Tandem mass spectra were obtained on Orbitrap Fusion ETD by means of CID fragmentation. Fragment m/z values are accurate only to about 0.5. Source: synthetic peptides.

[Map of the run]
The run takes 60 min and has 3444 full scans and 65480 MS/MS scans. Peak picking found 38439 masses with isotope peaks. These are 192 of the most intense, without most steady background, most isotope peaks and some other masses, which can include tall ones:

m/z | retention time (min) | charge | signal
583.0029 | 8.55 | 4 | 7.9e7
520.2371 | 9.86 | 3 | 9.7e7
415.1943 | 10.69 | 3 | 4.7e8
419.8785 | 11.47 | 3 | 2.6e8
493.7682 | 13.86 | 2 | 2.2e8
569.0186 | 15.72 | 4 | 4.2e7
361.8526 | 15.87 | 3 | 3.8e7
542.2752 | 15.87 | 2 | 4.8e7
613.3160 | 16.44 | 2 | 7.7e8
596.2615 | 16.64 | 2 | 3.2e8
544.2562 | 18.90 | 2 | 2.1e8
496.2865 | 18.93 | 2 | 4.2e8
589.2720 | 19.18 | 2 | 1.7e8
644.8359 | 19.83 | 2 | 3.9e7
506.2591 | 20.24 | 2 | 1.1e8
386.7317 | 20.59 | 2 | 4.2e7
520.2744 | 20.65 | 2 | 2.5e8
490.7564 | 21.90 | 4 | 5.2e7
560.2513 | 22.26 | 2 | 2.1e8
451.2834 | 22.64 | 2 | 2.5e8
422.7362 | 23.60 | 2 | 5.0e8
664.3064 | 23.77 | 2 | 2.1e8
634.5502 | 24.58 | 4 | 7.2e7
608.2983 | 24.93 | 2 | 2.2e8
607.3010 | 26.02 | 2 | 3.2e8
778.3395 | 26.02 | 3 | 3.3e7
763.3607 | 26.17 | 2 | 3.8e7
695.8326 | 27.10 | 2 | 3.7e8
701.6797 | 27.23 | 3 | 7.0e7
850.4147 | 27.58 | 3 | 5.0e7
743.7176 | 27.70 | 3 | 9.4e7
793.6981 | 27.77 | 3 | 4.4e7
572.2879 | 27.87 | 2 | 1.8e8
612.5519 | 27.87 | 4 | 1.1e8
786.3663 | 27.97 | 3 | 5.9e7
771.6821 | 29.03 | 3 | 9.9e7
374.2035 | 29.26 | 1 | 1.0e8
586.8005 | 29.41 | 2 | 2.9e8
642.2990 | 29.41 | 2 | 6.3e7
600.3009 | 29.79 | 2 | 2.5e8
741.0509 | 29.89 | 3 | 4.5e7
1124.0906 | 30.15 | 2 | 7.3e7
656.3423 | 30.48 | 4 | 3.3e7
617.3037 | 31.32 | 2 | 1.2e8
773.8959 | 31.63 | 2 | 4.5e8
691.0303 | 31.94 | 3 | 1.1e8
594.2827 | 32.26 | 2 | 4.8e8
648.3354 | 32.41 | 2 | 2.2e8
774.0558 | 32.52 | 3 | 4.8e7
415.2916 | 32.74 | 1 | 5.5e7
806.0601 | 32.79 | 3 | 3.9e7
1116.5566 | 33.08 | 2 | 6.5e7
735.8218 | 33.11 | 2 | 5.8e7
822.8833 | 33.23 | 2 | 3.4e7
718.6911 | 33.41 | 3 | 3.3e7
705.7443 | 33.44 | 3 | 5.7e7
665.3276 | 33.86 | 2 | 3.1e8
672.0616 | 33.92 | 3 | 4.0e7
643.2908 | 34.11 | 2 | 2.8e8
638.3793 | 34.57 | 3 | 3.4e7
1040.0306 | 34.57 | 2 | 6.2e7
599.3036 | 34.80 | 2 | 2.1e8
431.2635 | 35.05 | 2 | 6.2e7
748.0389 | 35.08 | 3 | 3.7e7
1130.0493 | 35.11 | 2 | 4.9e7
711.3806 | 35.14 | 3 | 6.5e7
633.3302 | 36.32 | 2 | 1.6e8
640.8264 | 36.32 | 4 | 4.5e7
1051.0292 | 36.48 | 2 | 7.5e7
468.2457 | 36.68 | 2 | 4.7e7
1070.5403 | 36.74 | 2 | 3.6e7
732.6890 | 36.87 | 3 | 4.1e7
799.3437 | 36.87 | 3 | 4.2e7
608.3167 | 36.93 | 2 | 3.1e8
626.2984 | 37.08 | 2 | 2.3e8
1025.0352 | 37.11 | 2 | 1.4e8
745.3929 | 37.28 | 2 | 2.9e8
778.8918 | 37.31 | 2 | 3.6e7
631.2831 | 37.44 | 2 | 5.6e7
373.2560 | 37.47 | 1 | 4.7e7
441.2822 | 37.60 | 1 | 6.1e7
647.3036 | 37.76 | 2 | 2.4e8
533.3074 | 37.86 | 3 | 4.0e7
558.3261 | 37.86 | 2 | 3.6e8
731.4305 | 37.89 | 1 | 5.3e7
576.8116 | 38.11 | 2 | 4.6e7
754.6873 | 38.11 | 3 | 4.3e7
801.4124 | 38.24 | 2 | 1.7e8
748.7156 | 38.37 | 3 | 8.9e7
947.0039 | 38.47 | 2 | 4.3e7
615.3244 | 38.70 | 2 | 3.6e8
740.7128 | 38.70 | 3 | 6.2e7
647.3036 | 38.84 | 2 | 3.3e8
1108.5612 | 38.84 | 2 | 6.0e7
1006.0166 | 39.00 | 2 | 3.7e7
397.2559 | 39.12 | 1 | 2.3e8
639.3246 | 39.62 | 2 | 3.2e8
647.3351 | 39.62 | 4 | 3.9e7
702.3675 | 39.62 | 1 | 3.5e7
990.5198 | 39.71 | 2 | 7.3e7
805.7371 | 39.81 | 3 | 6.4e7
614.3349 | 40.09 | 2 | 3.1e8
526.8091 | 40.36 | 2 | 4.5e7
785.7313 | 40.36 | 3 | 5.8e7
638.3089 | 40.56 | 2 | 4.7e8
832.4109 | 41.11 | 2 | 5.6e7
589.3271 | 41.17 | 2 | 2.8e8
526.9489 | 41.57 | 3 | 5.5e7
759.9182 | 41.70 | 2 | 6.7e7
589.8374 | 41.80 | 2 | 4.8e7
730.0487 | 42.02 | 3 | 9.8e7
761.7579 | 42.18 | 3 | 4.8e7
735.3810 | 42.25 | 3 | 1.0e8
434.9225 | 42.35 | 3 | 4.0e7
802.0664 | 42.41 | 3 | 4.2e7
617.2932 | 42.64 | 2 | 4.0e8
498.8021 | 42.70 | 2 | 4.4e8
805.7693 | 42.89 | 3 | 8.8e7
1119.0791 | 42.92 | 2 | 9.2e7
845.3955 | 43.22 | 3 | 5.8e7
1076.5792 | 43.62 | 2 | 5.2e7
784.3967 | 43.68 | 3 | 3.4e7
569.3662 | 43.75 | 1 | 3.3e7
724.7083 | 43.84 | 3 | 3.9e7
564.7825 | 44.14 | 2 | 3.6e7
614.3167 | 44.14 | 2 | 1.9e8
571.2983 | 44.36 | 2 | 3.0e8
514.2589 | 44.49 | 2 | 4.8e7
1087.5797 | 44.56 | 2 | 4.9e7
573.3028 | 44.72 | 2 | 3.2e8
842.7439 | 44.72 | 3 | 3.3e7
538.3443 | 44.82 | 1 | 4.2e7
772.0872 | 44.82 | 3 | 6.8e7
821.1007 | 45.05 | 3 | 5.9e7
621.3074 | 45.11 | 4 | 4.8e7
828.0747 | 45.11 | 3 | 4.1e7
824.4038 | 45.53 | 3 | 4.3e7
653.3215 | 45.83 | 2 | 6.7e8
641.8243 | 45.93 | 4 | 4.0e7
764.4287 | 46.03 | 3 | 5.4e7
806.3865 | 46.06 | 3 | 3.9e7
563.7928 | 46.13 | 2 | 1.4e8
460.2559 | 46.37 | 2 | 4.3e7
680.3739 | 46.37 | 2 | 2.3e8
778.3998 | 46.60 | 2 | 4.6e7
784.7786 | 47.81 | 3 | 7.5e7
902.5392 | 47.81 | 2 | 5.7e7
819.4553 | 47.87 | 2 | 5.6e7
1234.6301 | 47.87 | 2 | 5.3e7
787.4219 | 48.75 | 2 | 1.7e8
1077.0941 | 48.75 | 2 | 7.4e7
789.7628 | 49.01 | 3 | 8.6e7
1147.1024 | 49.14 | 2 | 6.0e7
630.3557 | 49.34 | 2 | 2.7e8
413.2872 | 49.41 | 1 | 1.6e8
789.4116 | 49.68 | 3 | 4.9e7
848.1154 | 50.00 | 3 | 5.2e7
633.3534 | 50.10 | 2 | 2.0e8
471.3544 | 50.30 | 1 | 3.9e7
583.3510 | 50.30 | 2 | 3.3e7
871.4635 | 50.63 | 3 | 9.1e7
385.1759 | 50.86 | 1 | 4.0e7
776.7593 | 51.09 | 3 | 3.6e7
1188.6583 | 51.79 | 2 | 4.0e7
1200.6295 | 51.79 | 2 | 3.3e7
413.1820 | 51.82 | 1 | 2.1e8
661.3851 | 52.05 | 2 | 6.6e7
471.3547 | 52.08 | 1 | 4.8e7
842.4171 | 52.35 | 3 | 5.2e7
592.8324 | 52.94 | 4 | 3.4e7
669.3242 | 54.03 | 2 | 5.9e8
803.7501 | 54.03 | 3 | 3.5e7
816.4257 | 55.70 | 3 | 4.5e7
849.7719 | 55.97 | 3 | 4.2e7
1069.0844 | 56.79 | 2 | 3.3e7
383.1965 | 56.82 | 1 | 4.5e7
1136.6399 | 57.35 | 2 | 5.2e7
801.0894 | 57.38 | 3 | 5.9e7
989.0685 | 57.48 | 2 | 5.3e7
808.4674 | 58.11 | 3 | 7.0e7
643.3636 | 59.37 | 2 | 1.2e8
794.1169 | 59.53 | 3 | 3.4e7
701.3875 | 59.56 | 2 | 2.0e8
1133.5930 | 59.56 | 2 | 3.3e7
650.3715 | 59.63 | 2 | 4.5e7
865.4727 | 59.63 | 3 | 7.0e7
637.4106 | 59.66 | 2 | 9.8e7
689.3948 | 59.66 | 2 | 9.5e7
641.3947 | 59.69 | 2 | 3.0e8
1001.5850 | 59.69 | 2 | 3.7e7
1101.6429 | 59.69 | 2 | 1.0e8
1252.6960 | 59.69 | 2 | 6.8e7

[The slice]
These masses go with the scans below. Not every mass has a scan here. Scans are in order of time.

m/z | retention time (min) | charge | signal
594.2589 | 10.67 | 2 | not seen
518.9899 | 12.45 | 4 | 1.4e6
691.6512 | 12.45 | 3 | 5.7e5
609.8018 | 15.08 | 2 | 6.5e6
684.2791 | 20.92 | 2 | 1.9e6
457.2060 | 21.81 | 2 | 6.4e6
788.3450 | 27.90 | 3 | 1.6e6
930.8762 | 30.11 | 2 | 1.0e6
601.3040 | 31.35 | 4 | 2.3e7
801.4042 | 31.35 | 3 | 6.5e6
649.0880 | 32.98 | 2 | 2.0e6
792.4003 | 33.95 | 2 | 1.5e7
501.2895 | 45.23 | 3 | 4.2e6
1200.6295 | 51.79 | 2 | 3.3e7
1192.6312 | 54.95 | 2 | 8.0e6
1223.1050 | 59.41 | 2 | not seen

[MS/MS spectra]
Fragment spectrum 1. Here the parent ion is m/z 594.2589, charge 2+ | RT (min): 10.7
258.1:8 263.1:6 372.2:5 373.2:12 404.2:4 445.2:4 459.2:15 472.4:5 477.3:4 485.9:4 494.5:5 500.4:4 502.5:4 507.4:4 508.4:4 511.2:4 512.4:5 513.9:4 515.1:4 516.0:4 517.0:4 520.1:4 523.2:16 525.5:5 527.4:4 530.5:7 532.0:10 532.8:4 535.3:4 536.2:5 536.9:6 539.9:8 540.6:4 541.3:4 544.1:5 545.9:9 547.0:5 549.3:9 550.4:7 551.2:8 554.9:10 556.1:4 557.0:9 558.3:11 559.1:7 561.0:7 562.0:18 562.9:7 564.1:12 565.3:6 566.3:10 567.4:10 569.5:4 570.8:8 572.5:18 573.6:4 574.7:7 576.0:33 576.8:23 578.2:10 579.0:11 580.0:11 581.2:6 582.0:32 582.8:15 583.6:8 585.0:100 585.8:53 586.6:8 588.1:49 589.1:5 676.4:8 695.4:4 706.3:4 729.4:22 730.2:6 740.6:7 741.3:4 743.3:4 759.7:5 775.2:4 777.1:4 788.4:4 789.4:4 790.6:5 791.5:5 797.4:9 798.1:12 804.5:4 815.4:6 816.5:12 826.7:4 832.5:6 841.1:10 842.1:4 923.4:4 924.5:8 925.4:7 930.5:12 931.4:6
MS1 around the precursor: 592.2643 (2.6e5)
Proposed peptide: PC(cam)NSPGSDTPR - 99%
Identified fragments: 373.2: y_3 | 729.4: y_7 | 816.5: y_8 | 930.5: y_9 | 545.9: y_10^2 | 258.1: b_2 | 372.2: b_3 | 459.2: b_4 | 815.4: b_8 | 558.3: y_5-17 | 797.4: b_8-18 | 585.0: parent-18^2 | 730.2: y_7+i | 931.4: y_9+i

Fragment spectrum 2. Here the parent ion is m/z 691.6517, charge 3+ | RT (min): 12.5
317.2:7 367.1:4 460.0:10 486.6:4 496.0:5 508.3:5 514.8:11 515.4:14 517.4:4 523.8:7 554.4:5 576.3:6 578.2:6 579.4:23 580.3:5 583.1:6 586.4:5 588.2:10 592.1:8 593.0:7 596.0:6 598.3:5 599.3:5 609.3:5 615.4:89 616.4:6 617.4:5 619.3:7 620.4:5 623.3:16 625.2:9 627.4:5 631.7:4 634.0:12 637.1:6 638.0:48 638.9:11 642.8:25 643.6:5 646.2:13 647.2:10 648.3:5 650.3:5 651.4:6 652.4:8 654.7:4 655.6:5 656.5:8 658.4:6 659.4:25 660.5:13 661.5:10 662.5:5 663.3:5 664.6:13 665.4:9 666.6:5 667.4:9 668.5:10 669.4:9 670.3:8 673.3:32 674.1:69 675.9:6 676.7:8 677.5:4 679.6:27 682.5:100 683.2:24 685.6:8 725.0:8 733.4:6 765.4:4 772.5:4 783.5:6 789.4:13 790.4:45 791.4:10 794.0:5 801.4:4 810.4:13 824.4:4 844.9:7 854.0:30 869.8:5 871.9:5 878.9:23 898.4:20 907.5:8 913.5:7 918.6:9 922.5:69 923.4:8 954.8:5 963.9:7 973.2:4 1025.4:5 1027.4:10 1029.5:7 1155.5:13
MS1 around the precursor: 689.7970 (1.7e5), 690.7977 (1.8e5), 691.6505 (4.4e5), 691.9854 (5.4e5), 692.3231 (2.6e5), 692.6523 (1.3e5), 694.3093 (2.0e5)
Proposed peptide: TQHEESADEQKGSEAEGLK - 99%
Identified fragments: 317.2: y_3 | 517.4: y_5 | 733.4: y_7 | 790.4: y_8 | 918.6: y_9 | 460.0: y_9^2 | 523.8: y_10^2 | 588.2: y_11^2 | 725.0: y_14^2 | 789.4: y_15^2 | 854.0: y_16^2 | 922.5: y_17^2 | 615.4: y_17^3 | 625.2: b_5 | 898.4: b_8 | 1027.4: b_9 | 1155.5: b_10 | 578.2: b_10^2 | 642.8: b_11^2 | 878.9: b_16^2 | 907.5: b_17^2 | 646.2: y_6 or y_12^2 | 791.4: y_8+i

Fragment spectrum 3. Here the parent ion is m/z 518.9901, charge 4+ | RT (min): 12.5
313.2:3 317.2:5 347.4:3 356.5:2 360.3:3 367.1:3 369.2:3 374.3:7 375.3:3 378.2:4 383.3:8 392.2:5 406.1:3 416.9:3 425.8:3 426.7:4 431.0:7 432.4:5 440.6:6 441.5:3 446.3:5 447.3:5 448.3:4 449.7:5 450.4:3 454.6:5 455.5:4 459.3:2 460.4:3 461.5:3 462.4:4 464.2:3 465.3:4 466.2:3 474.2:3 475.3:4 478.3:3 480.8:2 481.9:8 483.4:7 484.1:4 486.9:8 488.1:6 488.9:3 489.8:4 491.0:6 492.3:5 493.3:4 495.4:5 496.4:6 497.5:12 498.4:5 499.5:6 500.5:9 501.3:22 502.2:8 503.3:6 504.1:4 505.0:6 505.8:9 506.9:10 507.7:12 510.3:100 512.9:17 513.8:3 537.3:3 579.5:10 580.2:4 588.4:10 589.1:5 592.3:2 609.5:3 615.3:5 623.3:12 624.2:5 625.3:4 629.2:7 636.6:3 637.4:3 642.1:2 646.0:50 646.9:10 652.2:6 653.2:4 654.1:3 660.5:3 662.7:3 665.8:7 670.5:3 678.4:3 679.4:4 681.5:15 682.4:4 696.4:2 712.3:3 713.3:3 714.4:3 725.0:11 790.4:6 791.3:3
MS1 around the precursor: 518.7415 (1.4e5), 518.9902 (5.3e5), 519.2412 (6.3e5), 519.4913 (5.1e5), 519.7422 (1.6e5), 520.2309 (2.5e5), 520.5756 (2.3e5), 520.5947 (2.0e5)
Same neutral mass as scan 2, at another charge and at about the same time. The peaks in common include that scan's y_3, y_8, y_11^2 and y_14^2.
Proposed peptide: TQHEESADEQKGSEAEGLK - 99%
Identified fragments: 317.2: y_3 | 446.3: y_4 | 790.4: y_8 | 588.4: y_11^2 | 646.0: y_12^2 | 681.5: y_13^2 | 725.0: y_14^2 | 712.3: b_6 | 579.5: y_11-18^2 | 791.3: y_8+i

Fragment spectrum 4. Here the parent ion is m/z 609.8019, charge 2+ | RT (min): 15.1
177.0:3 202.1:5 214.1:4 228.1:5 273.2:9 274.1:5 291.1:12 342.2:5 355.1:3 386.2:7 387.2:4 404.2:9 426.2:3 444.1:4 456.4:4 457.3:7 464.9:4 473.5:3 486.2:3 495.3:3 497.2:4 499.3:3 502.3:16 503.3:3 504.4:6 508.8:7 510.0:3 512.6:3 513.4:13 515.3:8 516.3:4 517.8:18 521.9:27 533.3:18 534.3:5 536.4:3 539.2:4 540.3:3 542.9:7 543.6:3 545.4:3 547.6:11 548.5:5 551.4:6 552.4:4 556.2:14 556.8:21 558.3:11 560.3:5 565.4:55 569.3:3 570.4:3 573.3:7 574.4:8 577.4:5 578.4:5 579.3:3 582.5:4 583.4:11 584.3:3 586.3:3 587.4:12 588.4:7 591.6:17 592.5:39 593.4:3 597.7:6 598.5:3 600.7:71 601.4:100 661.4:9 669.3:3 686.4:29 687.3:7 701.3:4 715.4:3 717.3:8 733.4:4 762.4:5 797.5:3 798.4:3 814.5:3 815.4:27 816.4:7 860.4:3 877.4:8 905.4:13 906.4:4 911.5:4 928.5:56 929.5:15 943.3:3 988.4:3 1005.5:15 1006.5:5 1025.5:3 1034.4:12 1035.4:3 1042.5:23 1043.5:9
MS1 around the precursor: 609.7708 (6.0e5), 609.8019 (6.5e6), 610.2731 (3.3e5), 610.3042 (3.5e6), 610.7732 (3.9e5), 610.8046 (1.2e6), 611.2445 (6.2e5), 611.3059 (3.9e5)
Proposed peptide: VNKDTQELNSA - 99%
Identified fragments: 177.0: y_2 | 291.1: y_3 | 404.2: y_4 | 533.3: y_5 | 661.4: y_6 | 762.4: y_7 | 877.4: y_8 | 1005.5: y_9 | 214.1: b_2 | 342.2: b_3 | 457.3: b_4 | 558.3: b_5 | 686.4: b_6 | 815.4: b_7 | 928.5: b_8 | 1042.5: b_9 | 521.9: b_9^2 | 565.4: b_10^2 | 273.2: y_3-18 | 386.2: y_4-18 | 515.3: y_5-18 | 860.4: y_8-17 | 669.3: b_6-17 | 797.5: b_7-18 | 798.4: b_7-17 | 911.5: b_8-17 | 1025.5: b_9-17 | 600.7: parent-18^2 | 534.3: y_5+i | 687.3: b_6+i | 816.4: b_7+i | 929.5: b_8+i | 1006.5: y_9+i | 1043.5: b_9+i

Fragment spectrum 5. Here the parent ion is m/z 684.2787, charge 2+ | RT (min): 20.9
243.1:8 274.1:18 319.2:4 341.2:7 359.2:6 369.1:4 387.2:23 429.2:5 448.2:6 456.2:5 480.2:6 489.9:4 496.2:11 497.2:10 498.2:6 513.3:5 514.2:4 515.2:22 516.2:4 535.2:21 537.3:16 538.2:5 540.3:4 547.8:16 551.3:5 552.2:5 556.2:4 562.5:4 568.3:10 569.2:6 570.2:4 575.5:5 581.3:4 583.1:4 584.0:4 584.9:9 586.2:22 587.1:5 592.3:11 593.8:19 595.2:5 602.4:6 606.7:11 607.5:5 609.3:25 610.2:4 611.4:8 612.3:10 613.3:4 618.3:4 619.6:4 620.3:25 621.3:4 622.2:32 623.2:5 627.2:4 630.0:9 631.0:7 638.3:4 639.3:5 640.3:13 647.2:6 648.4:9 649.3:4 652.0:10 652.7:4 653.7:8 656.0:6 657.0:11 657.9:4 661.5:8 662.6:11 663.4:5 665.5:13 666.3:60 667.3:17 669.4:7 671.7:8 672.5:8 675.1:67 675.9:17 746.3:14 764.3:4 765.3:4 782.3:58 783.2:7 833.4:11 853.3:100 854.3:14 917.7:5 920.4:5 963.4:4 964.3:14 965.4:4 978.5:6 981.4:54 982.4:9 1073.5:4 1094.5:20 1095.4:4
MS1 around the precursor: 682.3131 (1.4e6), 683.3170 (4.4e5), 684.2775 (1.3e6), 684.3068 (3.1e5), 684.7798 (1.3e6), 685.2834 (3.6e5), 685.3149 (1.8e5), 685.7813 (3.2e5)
Proposed peptide: SGELQAC(cam)SSEHY - 99%
Identified fragments: 319.2: y_2 | 448.2: y_3 | 535.2: y_4 | 622.2: y_5 | 782.3: y_6 | 853.3: y_7 | 981.4: y_8 | 1094.5: y_9 | 547.8: y_9^2 | 612.3: y_10^2 | 274.1: b_3 | 387.2: b_4 | 515.2: b_5 | 586.2: b_6 | 746.3: b_7 | 833.4: b_8 | 920.4: b_9 | 593.8: b_11^2 | 764.3: y_6-18 | 963.4: y_8-18 | 964.3: y_8-17 | 369.1: b_4-18 | 568.3: b_6-18 | 359.2: a_4 | 675.1: parent-18^2 | 516.2: b_5+i | 587.1: b_6+i | 623.2: y_5+i | 783.2: y_6+i | 854.3: y_7+i | 965.4: y_8-17+i | 982.4: y_8+i | 1095.4: y_9+i

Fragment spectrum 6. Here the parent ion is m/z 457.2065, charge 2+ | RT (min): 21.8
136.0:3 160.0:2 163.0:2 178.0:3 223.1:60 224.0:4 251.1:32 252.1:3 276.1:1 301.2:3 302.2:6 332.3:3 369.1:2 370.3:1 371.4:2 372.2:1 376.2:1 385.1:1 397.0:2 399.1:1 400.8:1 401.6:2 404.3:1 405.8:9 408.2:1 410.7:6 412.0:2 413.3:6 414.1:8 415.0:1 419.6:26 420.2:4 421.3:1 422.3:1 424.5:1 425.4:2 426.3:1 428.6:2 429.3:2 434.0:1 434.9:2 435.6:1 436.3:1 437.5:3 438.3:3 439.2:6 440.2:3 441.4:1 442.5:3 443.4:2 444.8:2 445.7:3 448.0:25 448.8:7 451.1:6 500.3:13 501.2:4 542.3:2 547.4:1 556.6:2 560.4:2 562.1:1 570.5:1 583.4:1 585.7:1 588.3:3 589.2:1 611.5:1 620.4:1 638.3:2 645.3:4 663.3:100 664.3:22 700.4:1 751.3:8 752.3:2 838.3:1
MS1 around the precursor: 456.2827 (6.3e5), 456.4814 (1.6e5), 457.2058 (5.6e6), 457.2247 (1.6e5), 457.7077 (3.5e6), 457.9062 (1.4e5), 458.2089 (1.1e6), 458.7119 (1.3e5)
Proposed peptide: SYYSHLSG - 99%
Identified fragments: 413.3: y_4 | 500.3: y_5 | 663.3: y_6 | 332.3: y_6^2 | 251.1: b_2 | 414.1: b_3 | 501.2: b_4 | 638.3: b_5 | 751.3: b_6 | 419.6: b_7^2 | 645.3: y_6-18 | 223.1: a_2 | 448.0: parent-18^2 | 136.0: imm Y | 415.0: b_3+i | 664.3: y_6+i | 752.3: b_6+i

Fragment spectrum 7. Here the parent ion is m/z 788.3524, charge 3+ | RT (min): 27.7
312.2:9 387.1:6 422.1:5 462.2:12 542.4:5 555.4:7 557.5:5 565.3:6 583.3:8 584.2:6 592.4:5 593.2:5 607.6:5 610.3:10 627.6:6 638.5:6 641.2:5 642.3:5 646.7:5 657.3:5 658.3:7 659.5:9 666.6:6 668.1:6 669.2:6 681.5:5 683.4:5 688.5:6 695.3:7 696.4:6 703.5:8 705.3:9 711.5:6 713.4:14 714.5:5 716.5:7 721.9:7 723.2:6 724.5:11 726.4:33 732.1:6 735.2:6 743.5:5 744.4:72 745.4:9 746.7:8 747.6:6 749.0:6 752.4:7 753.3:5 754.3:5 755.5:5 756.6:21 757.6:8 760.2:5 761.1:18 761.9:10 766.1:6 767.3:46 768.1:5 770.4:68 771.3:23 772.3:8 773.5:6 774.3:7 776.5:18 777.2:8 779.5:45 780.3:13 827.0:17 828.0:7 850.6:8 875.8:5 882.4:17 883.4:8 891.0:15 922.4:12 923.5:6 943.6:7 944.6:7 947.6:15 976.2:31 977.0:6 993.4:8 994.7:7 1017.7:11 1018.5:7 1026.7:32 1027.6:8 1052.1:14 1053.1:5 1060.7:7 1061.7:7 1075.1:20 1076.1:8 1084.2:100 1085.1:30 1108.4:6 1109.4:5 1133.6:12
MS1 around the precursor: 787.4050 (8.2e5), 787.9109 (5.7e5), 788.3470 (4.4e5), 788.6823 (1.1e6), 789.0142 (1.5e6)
Proposed peptide: PVDTGIQC(cam)SISM(ox)SEHEANSER - 90%
Identified fragments: 705.3: y_6 | 703.5: y_12^2 | 827.0: y_14^2 | 891.0: y_15^2 | 947.6: y_16^2 | 976.2: y_17^2 | 1026.7: y_18^2 | 1084.2: y_19^2 | 1133.6: y_20^2 | 312.2: b_3 | 583.3: b_6 | 1017.7: y_18-18^2 | 1075.1: y_19-18^2

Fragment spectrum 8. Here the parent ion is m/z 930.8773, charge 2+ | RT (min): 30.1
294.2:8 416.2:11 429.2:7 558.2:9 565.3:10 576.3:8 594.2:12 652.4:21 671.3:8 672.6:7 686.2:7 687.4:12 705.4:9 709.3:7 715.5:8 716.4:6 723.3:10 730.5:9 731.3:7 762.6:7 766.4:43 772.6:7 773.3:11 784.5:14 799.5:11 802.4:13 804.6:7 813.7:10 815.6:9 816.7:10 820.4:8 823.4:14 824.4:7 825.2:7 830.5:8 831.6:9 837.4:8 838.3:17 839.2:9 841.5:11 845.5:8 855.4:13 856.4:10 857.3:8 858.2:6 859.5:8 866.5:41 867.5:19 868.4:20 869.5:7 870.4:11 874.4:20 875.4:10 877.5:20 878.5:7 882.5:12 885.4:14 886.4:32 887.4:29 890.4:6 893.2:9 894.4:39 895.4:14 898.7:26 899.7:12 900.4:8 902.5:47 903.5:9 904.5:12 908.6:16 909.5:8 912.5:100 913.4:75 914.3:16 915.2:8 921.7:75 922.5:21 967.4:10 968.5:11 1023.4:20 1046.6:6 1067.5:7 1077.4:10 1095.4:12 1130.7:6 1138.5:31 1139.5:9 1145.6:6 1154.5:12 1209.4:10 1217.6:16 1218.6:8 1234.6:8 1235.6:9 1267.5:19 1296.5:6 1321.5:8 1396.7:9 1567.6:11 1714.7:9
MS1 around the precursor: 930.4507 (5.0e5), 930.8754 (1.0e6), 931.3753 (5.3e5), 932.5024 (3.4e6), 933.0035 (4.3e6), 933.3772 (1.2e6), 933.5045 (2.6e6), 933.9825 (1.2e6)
Proposed peptide: SFDDEEDEQNSGDVFK - 99%
Identified fragments: 294.2: y_2 | 565.3: y_5 | 652.4: y_6 | 766.4: y_7 | 894.4: y_8 | 1023.4: y_9 | 1138.5: y_10 | 1267.5: y_11 | 1396.7: y_12 | 594.2: b_5 | 723.3: b_6 | 838.3: b_7 | 967.4: b_8 | 1095.4: b_9 | 1209.4: b_10 | 1296.5: b_11 | 1567.6: b_14 | 1714.7: b_15 | 877.5: y_8-17 | 576.3: b_5-18 | 820.4: b_7-18 | 1077.4: b_9-18 | 921.7: parent-18^2 | 839.2: b_7+i | 878.5: y_8-17+i | 895.4: y_8+i | 1139.5: y_10+i

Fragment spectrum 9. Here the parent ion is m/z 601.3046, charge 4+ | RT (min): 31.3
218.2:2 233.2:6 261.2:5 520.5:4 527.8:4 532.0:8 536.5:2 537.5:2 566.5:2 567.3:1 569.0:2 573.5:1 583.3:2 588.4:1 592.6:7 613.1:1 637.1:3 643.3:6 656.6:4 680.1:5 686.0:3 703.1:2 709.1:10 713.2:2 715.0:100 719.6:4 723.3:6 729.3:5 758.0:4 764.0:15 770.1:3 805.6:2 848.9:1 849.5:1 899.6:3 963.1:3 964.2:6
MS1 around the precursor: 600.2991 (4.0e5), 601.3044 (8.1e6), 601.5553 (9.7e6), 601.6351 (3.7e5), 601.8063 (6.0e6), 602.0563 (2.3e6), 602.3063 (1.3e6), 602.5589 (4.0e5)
Proposed peptide: LFSQETSANISHERDLINEAK - 99%
Identified fragments: 656.6: y_11^2 | 770.1: y_13^2 | 899.6: y_16^2 | 964.2: y_17^2 | 643.3: y_17^3 | 715.0: y_19^3 | 764.0: y_20^3 | 261.2: b_2 | 233.2: a_2 | 709.1: y_19-18^3 or y_19-17^3

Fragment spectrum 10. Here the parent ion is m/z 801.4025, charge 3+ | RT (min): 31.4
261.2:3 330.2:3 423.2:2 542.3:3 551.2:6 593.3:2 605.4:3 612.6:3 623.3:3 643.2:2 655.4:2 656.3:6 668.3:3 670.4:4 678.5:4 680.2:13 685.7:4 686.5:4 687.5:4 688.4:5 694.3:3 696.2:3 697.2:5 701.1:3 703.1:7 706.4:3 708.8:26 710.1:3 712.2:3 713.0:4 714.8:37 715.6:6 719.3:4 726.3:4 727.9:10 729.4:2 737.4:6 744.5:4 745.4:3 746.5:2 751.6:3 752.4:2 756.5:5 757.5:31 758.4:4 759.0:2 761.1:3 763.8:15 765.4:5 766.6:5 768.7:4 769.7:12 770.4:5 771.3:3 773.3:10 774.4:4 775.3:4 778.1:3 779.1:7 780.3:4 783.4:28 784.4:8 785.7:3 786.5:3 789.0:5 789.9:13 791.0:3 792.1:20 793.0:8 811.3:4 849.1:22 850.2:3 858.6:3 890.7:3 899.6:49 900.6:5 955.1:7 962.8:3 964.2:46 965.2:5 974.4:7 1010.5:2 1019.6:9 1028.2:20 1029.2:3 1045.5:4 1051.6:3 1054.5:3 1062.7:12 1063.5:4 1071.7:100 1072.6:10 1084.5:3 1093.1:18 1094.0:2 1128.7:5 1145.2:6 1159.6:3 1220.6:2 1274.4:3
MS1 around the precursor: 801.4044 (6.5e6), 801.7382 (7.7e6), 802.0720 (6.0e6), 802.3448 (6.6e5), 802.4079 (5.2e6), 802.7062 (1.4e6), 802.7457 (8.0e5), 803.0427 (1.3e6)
The same neutral mass as scan 9, in a different charge state and at about the same time. Recurring here: that scan's b_2, y_13^2, y_16^2, y_17^2, y_19^3 and y_20^3.
Proposed peptide: LFSQETSANISHERDLINEAK - 99%
Identified fragments: 687.5: y_6 | 769.7: y_13^2 | 849.1: y_15^2 | 899.6: y_16^2 | 964.2: y_17^2 | 1028.2: y_18^2 | 1071.7: y_19^2 | 714.8: y_19^3 | 763.8: y_20^3 | 261.2: b_2 | 605.4: b_5 | 706.4: b_6 | 1093.1: b_19^2 | 1062.7: y_19-18^2 | 708.8: y_19-18^3 | 792.1: b_14-18^2 | 1019.6: b_18-18^2 or y_18-17^2

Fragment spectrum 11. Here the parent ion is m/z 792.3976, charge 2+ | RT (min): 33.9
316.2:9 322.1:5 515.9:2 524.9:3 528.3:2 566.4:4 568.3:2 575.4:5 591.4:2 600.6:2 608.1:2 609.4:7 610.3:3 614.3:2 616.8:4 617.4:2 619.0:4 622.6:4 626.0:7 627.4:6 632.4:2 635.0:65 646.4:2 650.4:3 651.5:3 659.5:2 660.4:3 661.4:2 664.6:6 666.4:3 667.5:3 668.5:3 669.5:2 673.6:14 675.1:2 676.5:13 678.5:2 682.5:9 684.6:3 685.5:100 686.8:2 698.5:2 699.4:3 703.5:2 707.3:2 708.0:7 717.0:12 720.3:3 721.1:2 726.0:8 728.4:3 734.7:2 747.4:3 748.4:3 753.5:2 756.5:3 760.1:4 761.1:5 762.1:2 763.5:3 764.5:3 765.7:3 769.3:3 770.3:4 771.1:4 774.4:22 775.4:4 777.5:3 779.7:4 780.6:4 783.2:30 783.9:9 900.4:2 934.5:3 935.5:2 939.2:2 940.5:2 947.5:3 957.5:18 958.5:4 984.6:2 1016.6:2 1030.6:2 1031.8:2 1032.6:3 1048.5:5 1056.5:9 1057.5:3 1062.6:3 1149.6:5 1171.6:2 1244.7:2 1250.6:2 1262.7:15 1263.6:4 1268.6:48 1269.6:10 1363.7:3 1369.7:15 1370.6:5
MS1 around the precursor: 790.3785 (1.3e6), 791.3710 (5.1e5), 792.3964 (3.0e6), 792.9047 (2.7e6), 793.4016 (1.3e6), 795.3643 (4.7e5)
Proposed peptide: TITPDVGLHQSLTSD - 99%
Identified fragments: 322.1: y_3 | 650.4: y_6 | 900.4: y_8 | 957.5: y_9 | 1056.5: y_10 | 1171.6: y_11 | 1268.6: y_12 | 635.0: y_12^2 | 1369.7: y_13 | 685.5: y_13^2 | 316.2: b_3 | 528.3: b_5 | 627.4: b_6 | 934.5: b_9 | 1062.6: b_10 | 1149.6: b_11 | 1262.7: b_12 | 1363.7: b_13 | 682.5: b_13^2 | 726.0: b_14^2 | 940.5: y_9-17 | 1250.6: y_12-18 | 676.5: y_13-18^2 | 666.4: b_7-18 | 1244.7: b_12-18 | 673.6: b_13-18^2 | 717.0: b_14-18^2 | 783.2: parent-18^2 | 935.5: b_9+i | 958.5: y_9+i | 1057.5: y_10+i | 1263.6: b_12+i | 1269.6: y_12+i | 1370.6: y_13+i

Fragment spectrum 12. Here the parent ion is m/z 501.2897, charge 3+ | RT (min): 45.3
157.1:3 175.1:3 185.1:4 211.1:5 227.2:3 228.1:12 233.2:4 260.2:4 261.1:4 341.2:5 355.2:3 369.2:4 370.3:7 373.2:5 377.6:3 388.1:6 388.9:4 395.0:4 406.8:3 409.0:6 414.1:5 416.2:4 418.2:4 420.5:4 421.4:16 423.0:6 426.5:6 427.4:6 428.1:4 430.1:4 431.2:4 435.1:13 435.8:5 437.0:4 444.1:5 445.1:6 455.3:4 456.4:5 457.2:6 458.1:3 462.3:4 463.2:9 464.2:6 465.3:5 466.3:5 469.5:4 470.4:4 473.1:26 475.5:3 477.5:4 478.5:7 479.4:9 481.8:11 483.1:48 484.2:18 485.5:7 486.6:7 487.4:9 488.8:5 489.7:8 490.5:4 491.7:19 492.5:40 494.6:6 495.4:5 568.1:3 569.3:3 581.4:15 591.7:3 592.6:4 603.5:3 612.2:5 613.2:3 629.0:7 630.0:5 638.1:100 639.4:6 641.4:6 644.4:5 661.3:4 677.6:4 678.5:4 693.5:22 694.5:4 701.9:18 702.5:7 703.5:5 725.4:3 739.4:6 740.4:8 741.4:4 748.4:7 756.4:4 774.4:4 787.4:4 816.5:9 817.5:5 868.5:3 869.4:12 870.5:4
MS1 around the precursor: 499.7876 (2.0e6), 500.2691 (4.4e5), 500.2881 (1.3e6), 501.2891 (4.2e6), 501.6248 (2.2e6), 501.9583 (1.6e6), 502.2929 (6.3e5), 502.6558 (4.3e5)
Proposed peptide: VQLYHLSLRLPY - 99%
Identified fragments: 748.4: y_6 | 581.4: y_9^2 | 638.1: y_10^2 | 701.9: y_11^2 | 228.1: b_2 | 341.2: b_3 | 641.4: b_5 | 421.4: b_7^2

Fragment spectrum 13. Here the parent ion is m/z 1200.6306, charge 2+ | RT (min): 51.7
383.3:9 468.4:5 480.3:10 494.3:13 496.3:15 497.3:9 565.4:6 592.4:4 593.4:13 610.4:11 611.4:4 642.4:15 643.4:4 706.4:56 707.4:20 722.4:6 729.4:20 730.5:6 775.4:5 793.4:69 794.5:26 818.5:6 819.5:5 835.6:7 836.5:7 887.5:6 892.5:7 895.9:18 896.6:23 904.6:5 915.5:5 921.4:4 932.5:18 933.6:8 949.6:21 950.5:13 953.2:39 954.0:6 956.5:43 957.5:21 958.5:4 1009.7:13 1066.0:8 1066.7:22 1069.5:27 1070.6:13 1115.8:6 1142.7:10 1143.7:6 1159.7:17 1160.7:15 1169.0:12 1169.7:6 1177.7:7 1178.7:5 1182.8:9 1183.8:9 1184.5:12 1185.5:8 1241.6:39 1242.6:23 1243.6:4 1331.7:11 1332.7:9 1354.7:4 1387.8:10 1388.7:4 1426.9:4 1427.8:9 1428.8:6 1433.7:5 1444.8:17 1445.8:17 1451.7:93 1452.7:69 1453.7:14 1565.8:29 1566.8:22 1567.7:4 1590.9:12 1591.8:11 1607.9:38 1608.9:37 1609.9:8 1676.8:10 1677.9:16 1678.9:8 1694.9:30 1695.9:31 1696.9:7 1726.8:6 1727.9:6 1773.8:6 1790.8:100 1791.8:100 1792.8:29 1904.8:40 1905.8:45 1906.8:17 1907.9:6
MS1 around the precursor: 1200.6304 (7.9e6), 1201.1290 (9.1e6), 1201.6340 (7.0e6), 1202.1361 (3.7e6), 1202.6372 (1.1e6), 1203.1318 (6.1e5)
Proposed peptide: GLVLINPQNPLGDIYSPDSLM(ox)K - 99%
Identified fragments: 494.3: y_4 | 706.4: y_6 | 793.4: y_7 | 956.5: y_8 | 1069.5: y_9 | 1184.5: y_10 | 1241.6: y_11 | 1354.7: y_12 | 1451.7: y_13 | 1565.8: y_14 | 1790.8: y_16 | 895.9: y_16^2 | 1904.8: y_17 | 953.2: y_17^2 | 1009.7: y_18^2 | 1066.0: y_19^2 | 383.3: b_4 | 496.3: b_5 | 610.4: b_6 | 835.6: b_8 | 949.6: b_9 | 1159.7: b_11 | 1331.7: b_13 | 1444.8: b_14 | 1607.9: b_15 | 1694.9: b_16 | 775.4: y_7-18 | 1433.7: y_13-18 | 1773.8: y_16-17 | 592.4: b_6-18 | 593.4: b_6-17 | 818.5: b_8-17 | 932.5: b_9-17 | 1142.7: b_11-17 | 1426.9: b_14-18 | 1427.8: b_14-17 | 1590.9: b_15-17 | 1677.9: b_16-17 | 468.4: a_5 | 1676.8: y_15-17 or b_16-18 | 611.4: b_6+i | 794.5: y_7+i | 933.6: b_9-17+i | 950.5: b_9+i | 957.5: y_8+i | 1070.6: y_9+i | 1143.7: b_11-17+i | 1160.7: b_11+i | 1185.5: y_10+i | 1242.6: y_11+i | 1332.7: b_13+i | 1428.8: b_14-17+i | 1445.8: b_14+i | 1452.7: y_13+i | 1566.8: y_14+i | 1591.8: b_15-17+i | 1608.9: b_15+i | 1678.9: b_16-17+i | 1695.9: b_16+i | 1791.8: y_16+i | 1905.8: y_17+i

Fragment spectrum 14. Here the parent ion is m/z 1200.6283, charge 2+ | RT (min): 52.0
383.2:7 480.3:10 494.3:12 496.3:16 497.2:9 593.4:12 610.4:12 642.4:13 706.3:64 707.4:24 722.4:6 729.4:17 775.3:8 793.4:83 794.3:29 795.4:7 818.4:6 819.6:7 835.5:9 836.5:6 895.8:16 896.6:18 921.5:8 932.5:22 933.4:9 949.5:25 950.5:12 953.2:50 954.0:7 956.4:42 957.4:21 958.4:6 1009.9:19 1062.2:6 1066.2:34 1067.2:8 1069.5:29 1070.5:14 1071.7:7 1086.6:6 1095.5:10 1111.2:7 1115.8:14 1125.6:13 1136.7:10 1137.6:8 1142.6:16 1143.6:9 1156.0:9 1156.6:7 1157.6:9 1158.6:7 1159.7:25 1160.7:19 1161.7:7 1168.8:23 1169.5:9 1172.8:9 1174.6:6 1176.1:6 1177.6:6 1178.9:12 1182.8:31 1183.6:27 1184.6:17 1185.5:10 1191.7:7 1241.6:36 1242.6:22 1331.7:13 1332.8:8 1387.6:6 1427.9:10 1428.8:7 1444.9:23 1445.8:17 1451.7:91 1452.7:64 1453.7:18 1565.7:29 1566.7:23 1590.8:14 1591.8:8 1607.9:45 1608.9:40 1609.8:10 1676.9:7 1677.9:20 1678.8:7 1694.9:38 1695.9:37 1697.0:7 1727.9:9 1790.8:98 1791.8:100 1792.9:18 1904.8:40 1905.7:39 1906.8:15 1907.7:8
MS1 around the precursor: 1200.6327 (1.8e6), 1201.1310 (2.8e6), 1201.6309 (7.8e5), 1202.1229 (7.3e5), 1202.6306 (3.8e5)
The same precursor as scan 13 and at about the same time. Shared peaks include that scan's y_11, y_13, y_14, y_16, y_16^2, y_17, y_17^2 and y_19^2.
Proposed peptide: GLVLINPQNPLGDIYSPDSLM(ox)K - 99%
Identified fragments: 494.3: y_4 | 706.3: y_6 | 793.4: y_7 | 956.4: y_8 | 1069.5: y_9 | 1184.6: y_10 | 1241.6: y_11 | 1451.7: y_13 | 1565.7: y_14 | 1790.8: y_16 | 895.8: y_16^2 | 1904.8: y_17 | 953.2: y_17^2 | 1066.2: y_19^2 | 1115.8: y_20^2 | 383.2: b_4 | 496.3: b_5 | 610.4: b_6 | 707.4: b_7 | 835.5: b_8 | 949.5: b_9 | 1159.7: b_11 | 1331.7: b_13 | 1444.9: b_14 | 1607.9: b_15 | 1694.9: b_16 | 775.3: y_7-18 | 593.4: b_6-17 | 818.4: b_8-17 | 932.5: b_9-17 | 1142.6: b_11-17 | 1590.8: b_15-17 | 1676.9: b_16-18 | 1677.9: b_16-17 | 921.5: a_9 | 1191.7: parent-18^2 | 794.3: y_7+i | 836.5: b_8+i | 933.4: b_9-17+i | 950.5: b_9+i | 957.4: y_8+i | 1070.5: y_9+i | 1143.6: b_11-17+i | 1160.7: b_11+i | 1185.5: y_10+i | 1242.6: y_11+i | 1332.8: b_13+i | 1445.8: b_14+i | 1452.7: y_13+i | 1566.7: y_14+i | 1591.8: b_15-17+i | 1608.9: b_15+i | 1678.8: b_16-17+i | 1695.9: b_16+i | 1791.8: y_16+i | 1905.7: y_17+i

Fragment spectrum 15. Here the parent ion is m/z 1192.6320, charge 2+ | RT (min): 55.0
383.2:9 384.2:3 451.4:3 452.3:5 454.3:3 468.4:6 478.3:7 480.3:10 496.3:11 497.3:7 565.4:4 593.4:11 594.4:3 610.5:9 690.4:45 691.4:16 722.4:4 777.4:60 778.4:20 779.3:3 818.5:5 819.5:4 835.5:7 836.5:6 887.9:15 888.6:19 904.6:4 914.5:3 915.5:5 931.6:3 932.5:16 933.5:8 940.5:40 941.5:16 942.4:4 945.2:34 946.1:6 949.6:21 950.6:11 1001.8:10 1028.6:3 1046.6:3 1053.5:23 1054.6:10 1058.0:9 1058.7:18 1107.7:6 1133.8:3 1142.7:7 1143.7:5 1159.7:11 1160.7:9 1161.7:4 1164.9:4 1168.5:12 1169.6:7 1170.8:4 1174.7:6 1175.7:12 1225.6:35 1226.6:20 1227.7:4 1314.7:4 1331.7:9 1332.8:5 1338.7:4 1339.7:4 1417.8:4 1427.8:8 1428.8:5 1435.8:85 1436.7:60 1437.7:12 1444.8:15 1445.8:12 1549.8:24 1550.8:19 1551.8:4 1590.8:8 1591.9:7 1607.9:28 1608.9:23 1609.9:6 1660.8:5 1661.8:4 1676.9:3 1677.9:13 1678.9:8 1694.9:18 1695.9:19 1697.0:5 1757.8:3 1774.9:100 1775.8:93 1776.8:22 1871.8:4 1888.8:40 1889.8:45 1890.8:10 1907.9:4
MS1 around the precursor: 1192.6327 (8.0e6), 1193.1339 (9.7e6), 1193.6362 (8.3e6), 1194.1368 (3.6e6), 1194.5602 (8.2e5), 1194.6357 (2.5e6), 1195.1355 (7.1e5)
Compared with scan 14, the neutral mass is about 15.99 Da lighter. The peaks in common include that scan's b_6, b_8, b_9, b_11, b_13, b_14, b_15 and b_16. Shifted by that mass: that scan's y_6 to 690.4, y_7 to 777.4, y_8 to 940.5, y_9 to 1053.5, y_10 to 1168.5.
Proposed peptide: GLVLINPQNPLGDIYSPDSLMK - 99%
Identified fragments: 690.4: y_6 | 777.4: y_7 | 940.5: y_8 | 1053.5: y_9 | 1168.5: y_10 | 1225.6: y_11 | 1338.7: y_12 | 1435.8: y_13 | 1549.8: y_14 | 1774.9: y_16 | 887.9: y_16^2 | 1888.8: y_17 | 945.2: y_17^2 | 1001.8: y_18^2 | 1058.0: y_19^2 | 1107.7: y_20^2 | 383.2: b_4 | 496.3: b_5 | 610.5: b_6 | 835.5: b_8 | 949.6: b_9 | 1046.6: b_10 | 1159.7: b_11 | 1331.7: b_13 | 1444.8: b_14 | 1607.9: b_15 | 1694.9: b_16 | 1417.8: y_13-18 | 1660.8: y_15-17 | 1757.8: y_16-17 | 818.5: b_8-17 | 931.6: b_9-18 | 932.5: b_9-17 | 1028.6: b_10-18 | 1142.7: b_11-17 | 1314.7: b_13-17 | 1427.8: b_14-17 | 1590.8: b_15-17 | 1676.9: b_16-18 | 468.4: a_5 | 593.4: b_6-17 or y_5 | 1677.9: y_15 or b_16-17 | 384.2: b_4+i | 691.4: y_6+i | 778.4: y_7+i | 933.5: b_9-17+i | 941.5: y_8+i | 950.6: b_9+i | 1054.6: y_9+i | 1143.7: b_11-17+i | 1160.7: b_11+i | 1169.6: y_10+i | 1226.6: y_11+i | 1332.8: b_13+i | 1339.7: y_12+i | 1428.8: b_14-17+i | 1436.7: y_13+i | 1445.8: b_14+i | 1550.8: y_14+i | 1591.9: b_15-17+i | 1608.9: b_15+i | 1661.8: y_15-17+i | 1695.9: b_16+i | 1775.8: y_16+i | 1889.8: y_17+i

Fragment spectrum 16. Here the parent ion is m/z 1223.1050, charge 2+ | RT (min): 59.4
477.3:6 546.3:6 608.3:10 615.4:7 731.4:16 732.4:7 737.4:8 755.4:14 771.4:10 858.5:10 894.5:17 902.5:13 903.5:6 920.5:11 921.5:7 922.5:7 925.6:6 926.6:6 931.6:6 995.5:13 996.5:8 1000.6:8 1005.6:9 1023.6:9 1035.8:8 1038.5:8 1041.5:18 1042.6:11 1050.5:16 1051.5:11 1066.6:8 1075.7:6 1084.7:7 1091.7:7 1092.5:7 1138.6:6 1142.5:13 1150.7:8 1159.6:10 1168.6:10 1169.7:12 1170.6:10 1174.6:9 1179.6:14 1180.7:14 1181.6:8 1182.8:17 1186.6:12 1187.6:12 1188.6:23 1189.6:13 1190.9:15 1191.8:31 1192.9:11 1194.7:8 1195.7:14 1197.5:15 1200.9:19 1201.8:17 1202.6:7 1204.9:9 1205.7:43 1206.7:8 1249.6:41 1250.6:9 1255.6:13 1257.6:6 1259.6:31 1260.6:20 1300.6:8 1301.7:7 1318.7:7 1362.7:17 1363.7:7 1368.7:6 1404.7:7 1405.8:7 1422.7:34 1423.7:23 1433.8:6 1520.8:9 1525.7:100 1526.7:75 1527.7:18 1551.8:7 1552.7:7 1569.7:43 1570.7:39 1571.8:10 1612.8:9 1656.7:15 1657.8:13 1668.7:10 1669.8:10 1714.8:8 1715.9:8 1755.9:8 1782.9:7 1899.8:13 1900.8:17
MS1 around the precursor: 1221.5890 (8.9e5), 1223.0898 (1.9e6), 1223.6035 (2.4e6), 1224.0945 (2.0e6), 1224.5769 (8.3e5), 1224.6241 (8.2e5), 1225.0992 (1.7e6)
Proposed peptide: YVLAVGSSVFYAM(ox)FYGDLAEVK - 99%
Identified fragments: 731.4: y_7 | 894.5: y_8 | 1041.5: y_9 | 1188.6: y_10 | 1259.6: y_11 | 1422.7: y_12 | 1569.7: y_13 | 1668.7: y_14 | 1755.9: y_15 | 1899.8: y_17 | 546.3: b_5 | 1023.6: b_10 | 1186.6: b_11 | 1257.6: b_12 | 1404.7: b_13 | 1714.8: b_15 | 1405.8: y_12-17 | 858.5: b_9-18 | 1005.6: b_10-18 | 1168.6: b_11-18 | 995.5: a_10 | 732.4: y_7+i | 1042.6: y_9+i | 1189.6: y_10+i | 1260.6: y_11+i | 1423.7: y_12+i | 1570.7: y_13+i | 1669.8: y_14+i | 1715.9: b_15+i | 1900.8: y_17+i

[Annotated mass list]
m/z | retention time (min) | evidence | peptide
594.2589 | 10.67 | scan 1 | PC(cam)NSPGSDTPR
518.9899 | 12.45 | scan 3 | TQHEESADEQKGSEAEGLK
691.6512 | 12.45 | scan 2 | TQHEESADEQKGSEAEGLK
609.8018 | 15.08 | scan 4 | VNKDTQELNSA
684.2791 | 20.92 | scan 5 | SGELQAC(cam)SSEHY
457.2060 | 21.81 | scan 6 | SYYSHLSG
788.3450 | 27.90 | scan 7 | PVDTGIQC(cam)SISM(ox)SEHEANSER
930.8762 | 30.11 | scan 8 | SFDDEEDEQNSGDVFK
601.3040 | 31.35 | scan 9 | LFSQETSANISHERDLINEAK
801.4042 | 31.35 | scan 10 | LFSQETSANISHERDLINEAK
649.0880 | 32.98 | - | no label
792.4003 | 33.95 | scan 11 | TITPDVGLHQSLTSD
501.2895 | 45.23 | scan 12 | VQLYHLSLRLPY
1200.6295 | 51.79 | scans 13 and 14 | GLVLINPQNPLGDIYSPDSLM(ox)K
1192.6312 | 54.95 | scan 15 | GLVLINPQNPLGDIYSPDSLMK
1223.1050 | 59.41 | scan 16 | YVLAVGSSVFYAM(ox)FYGDLAEVK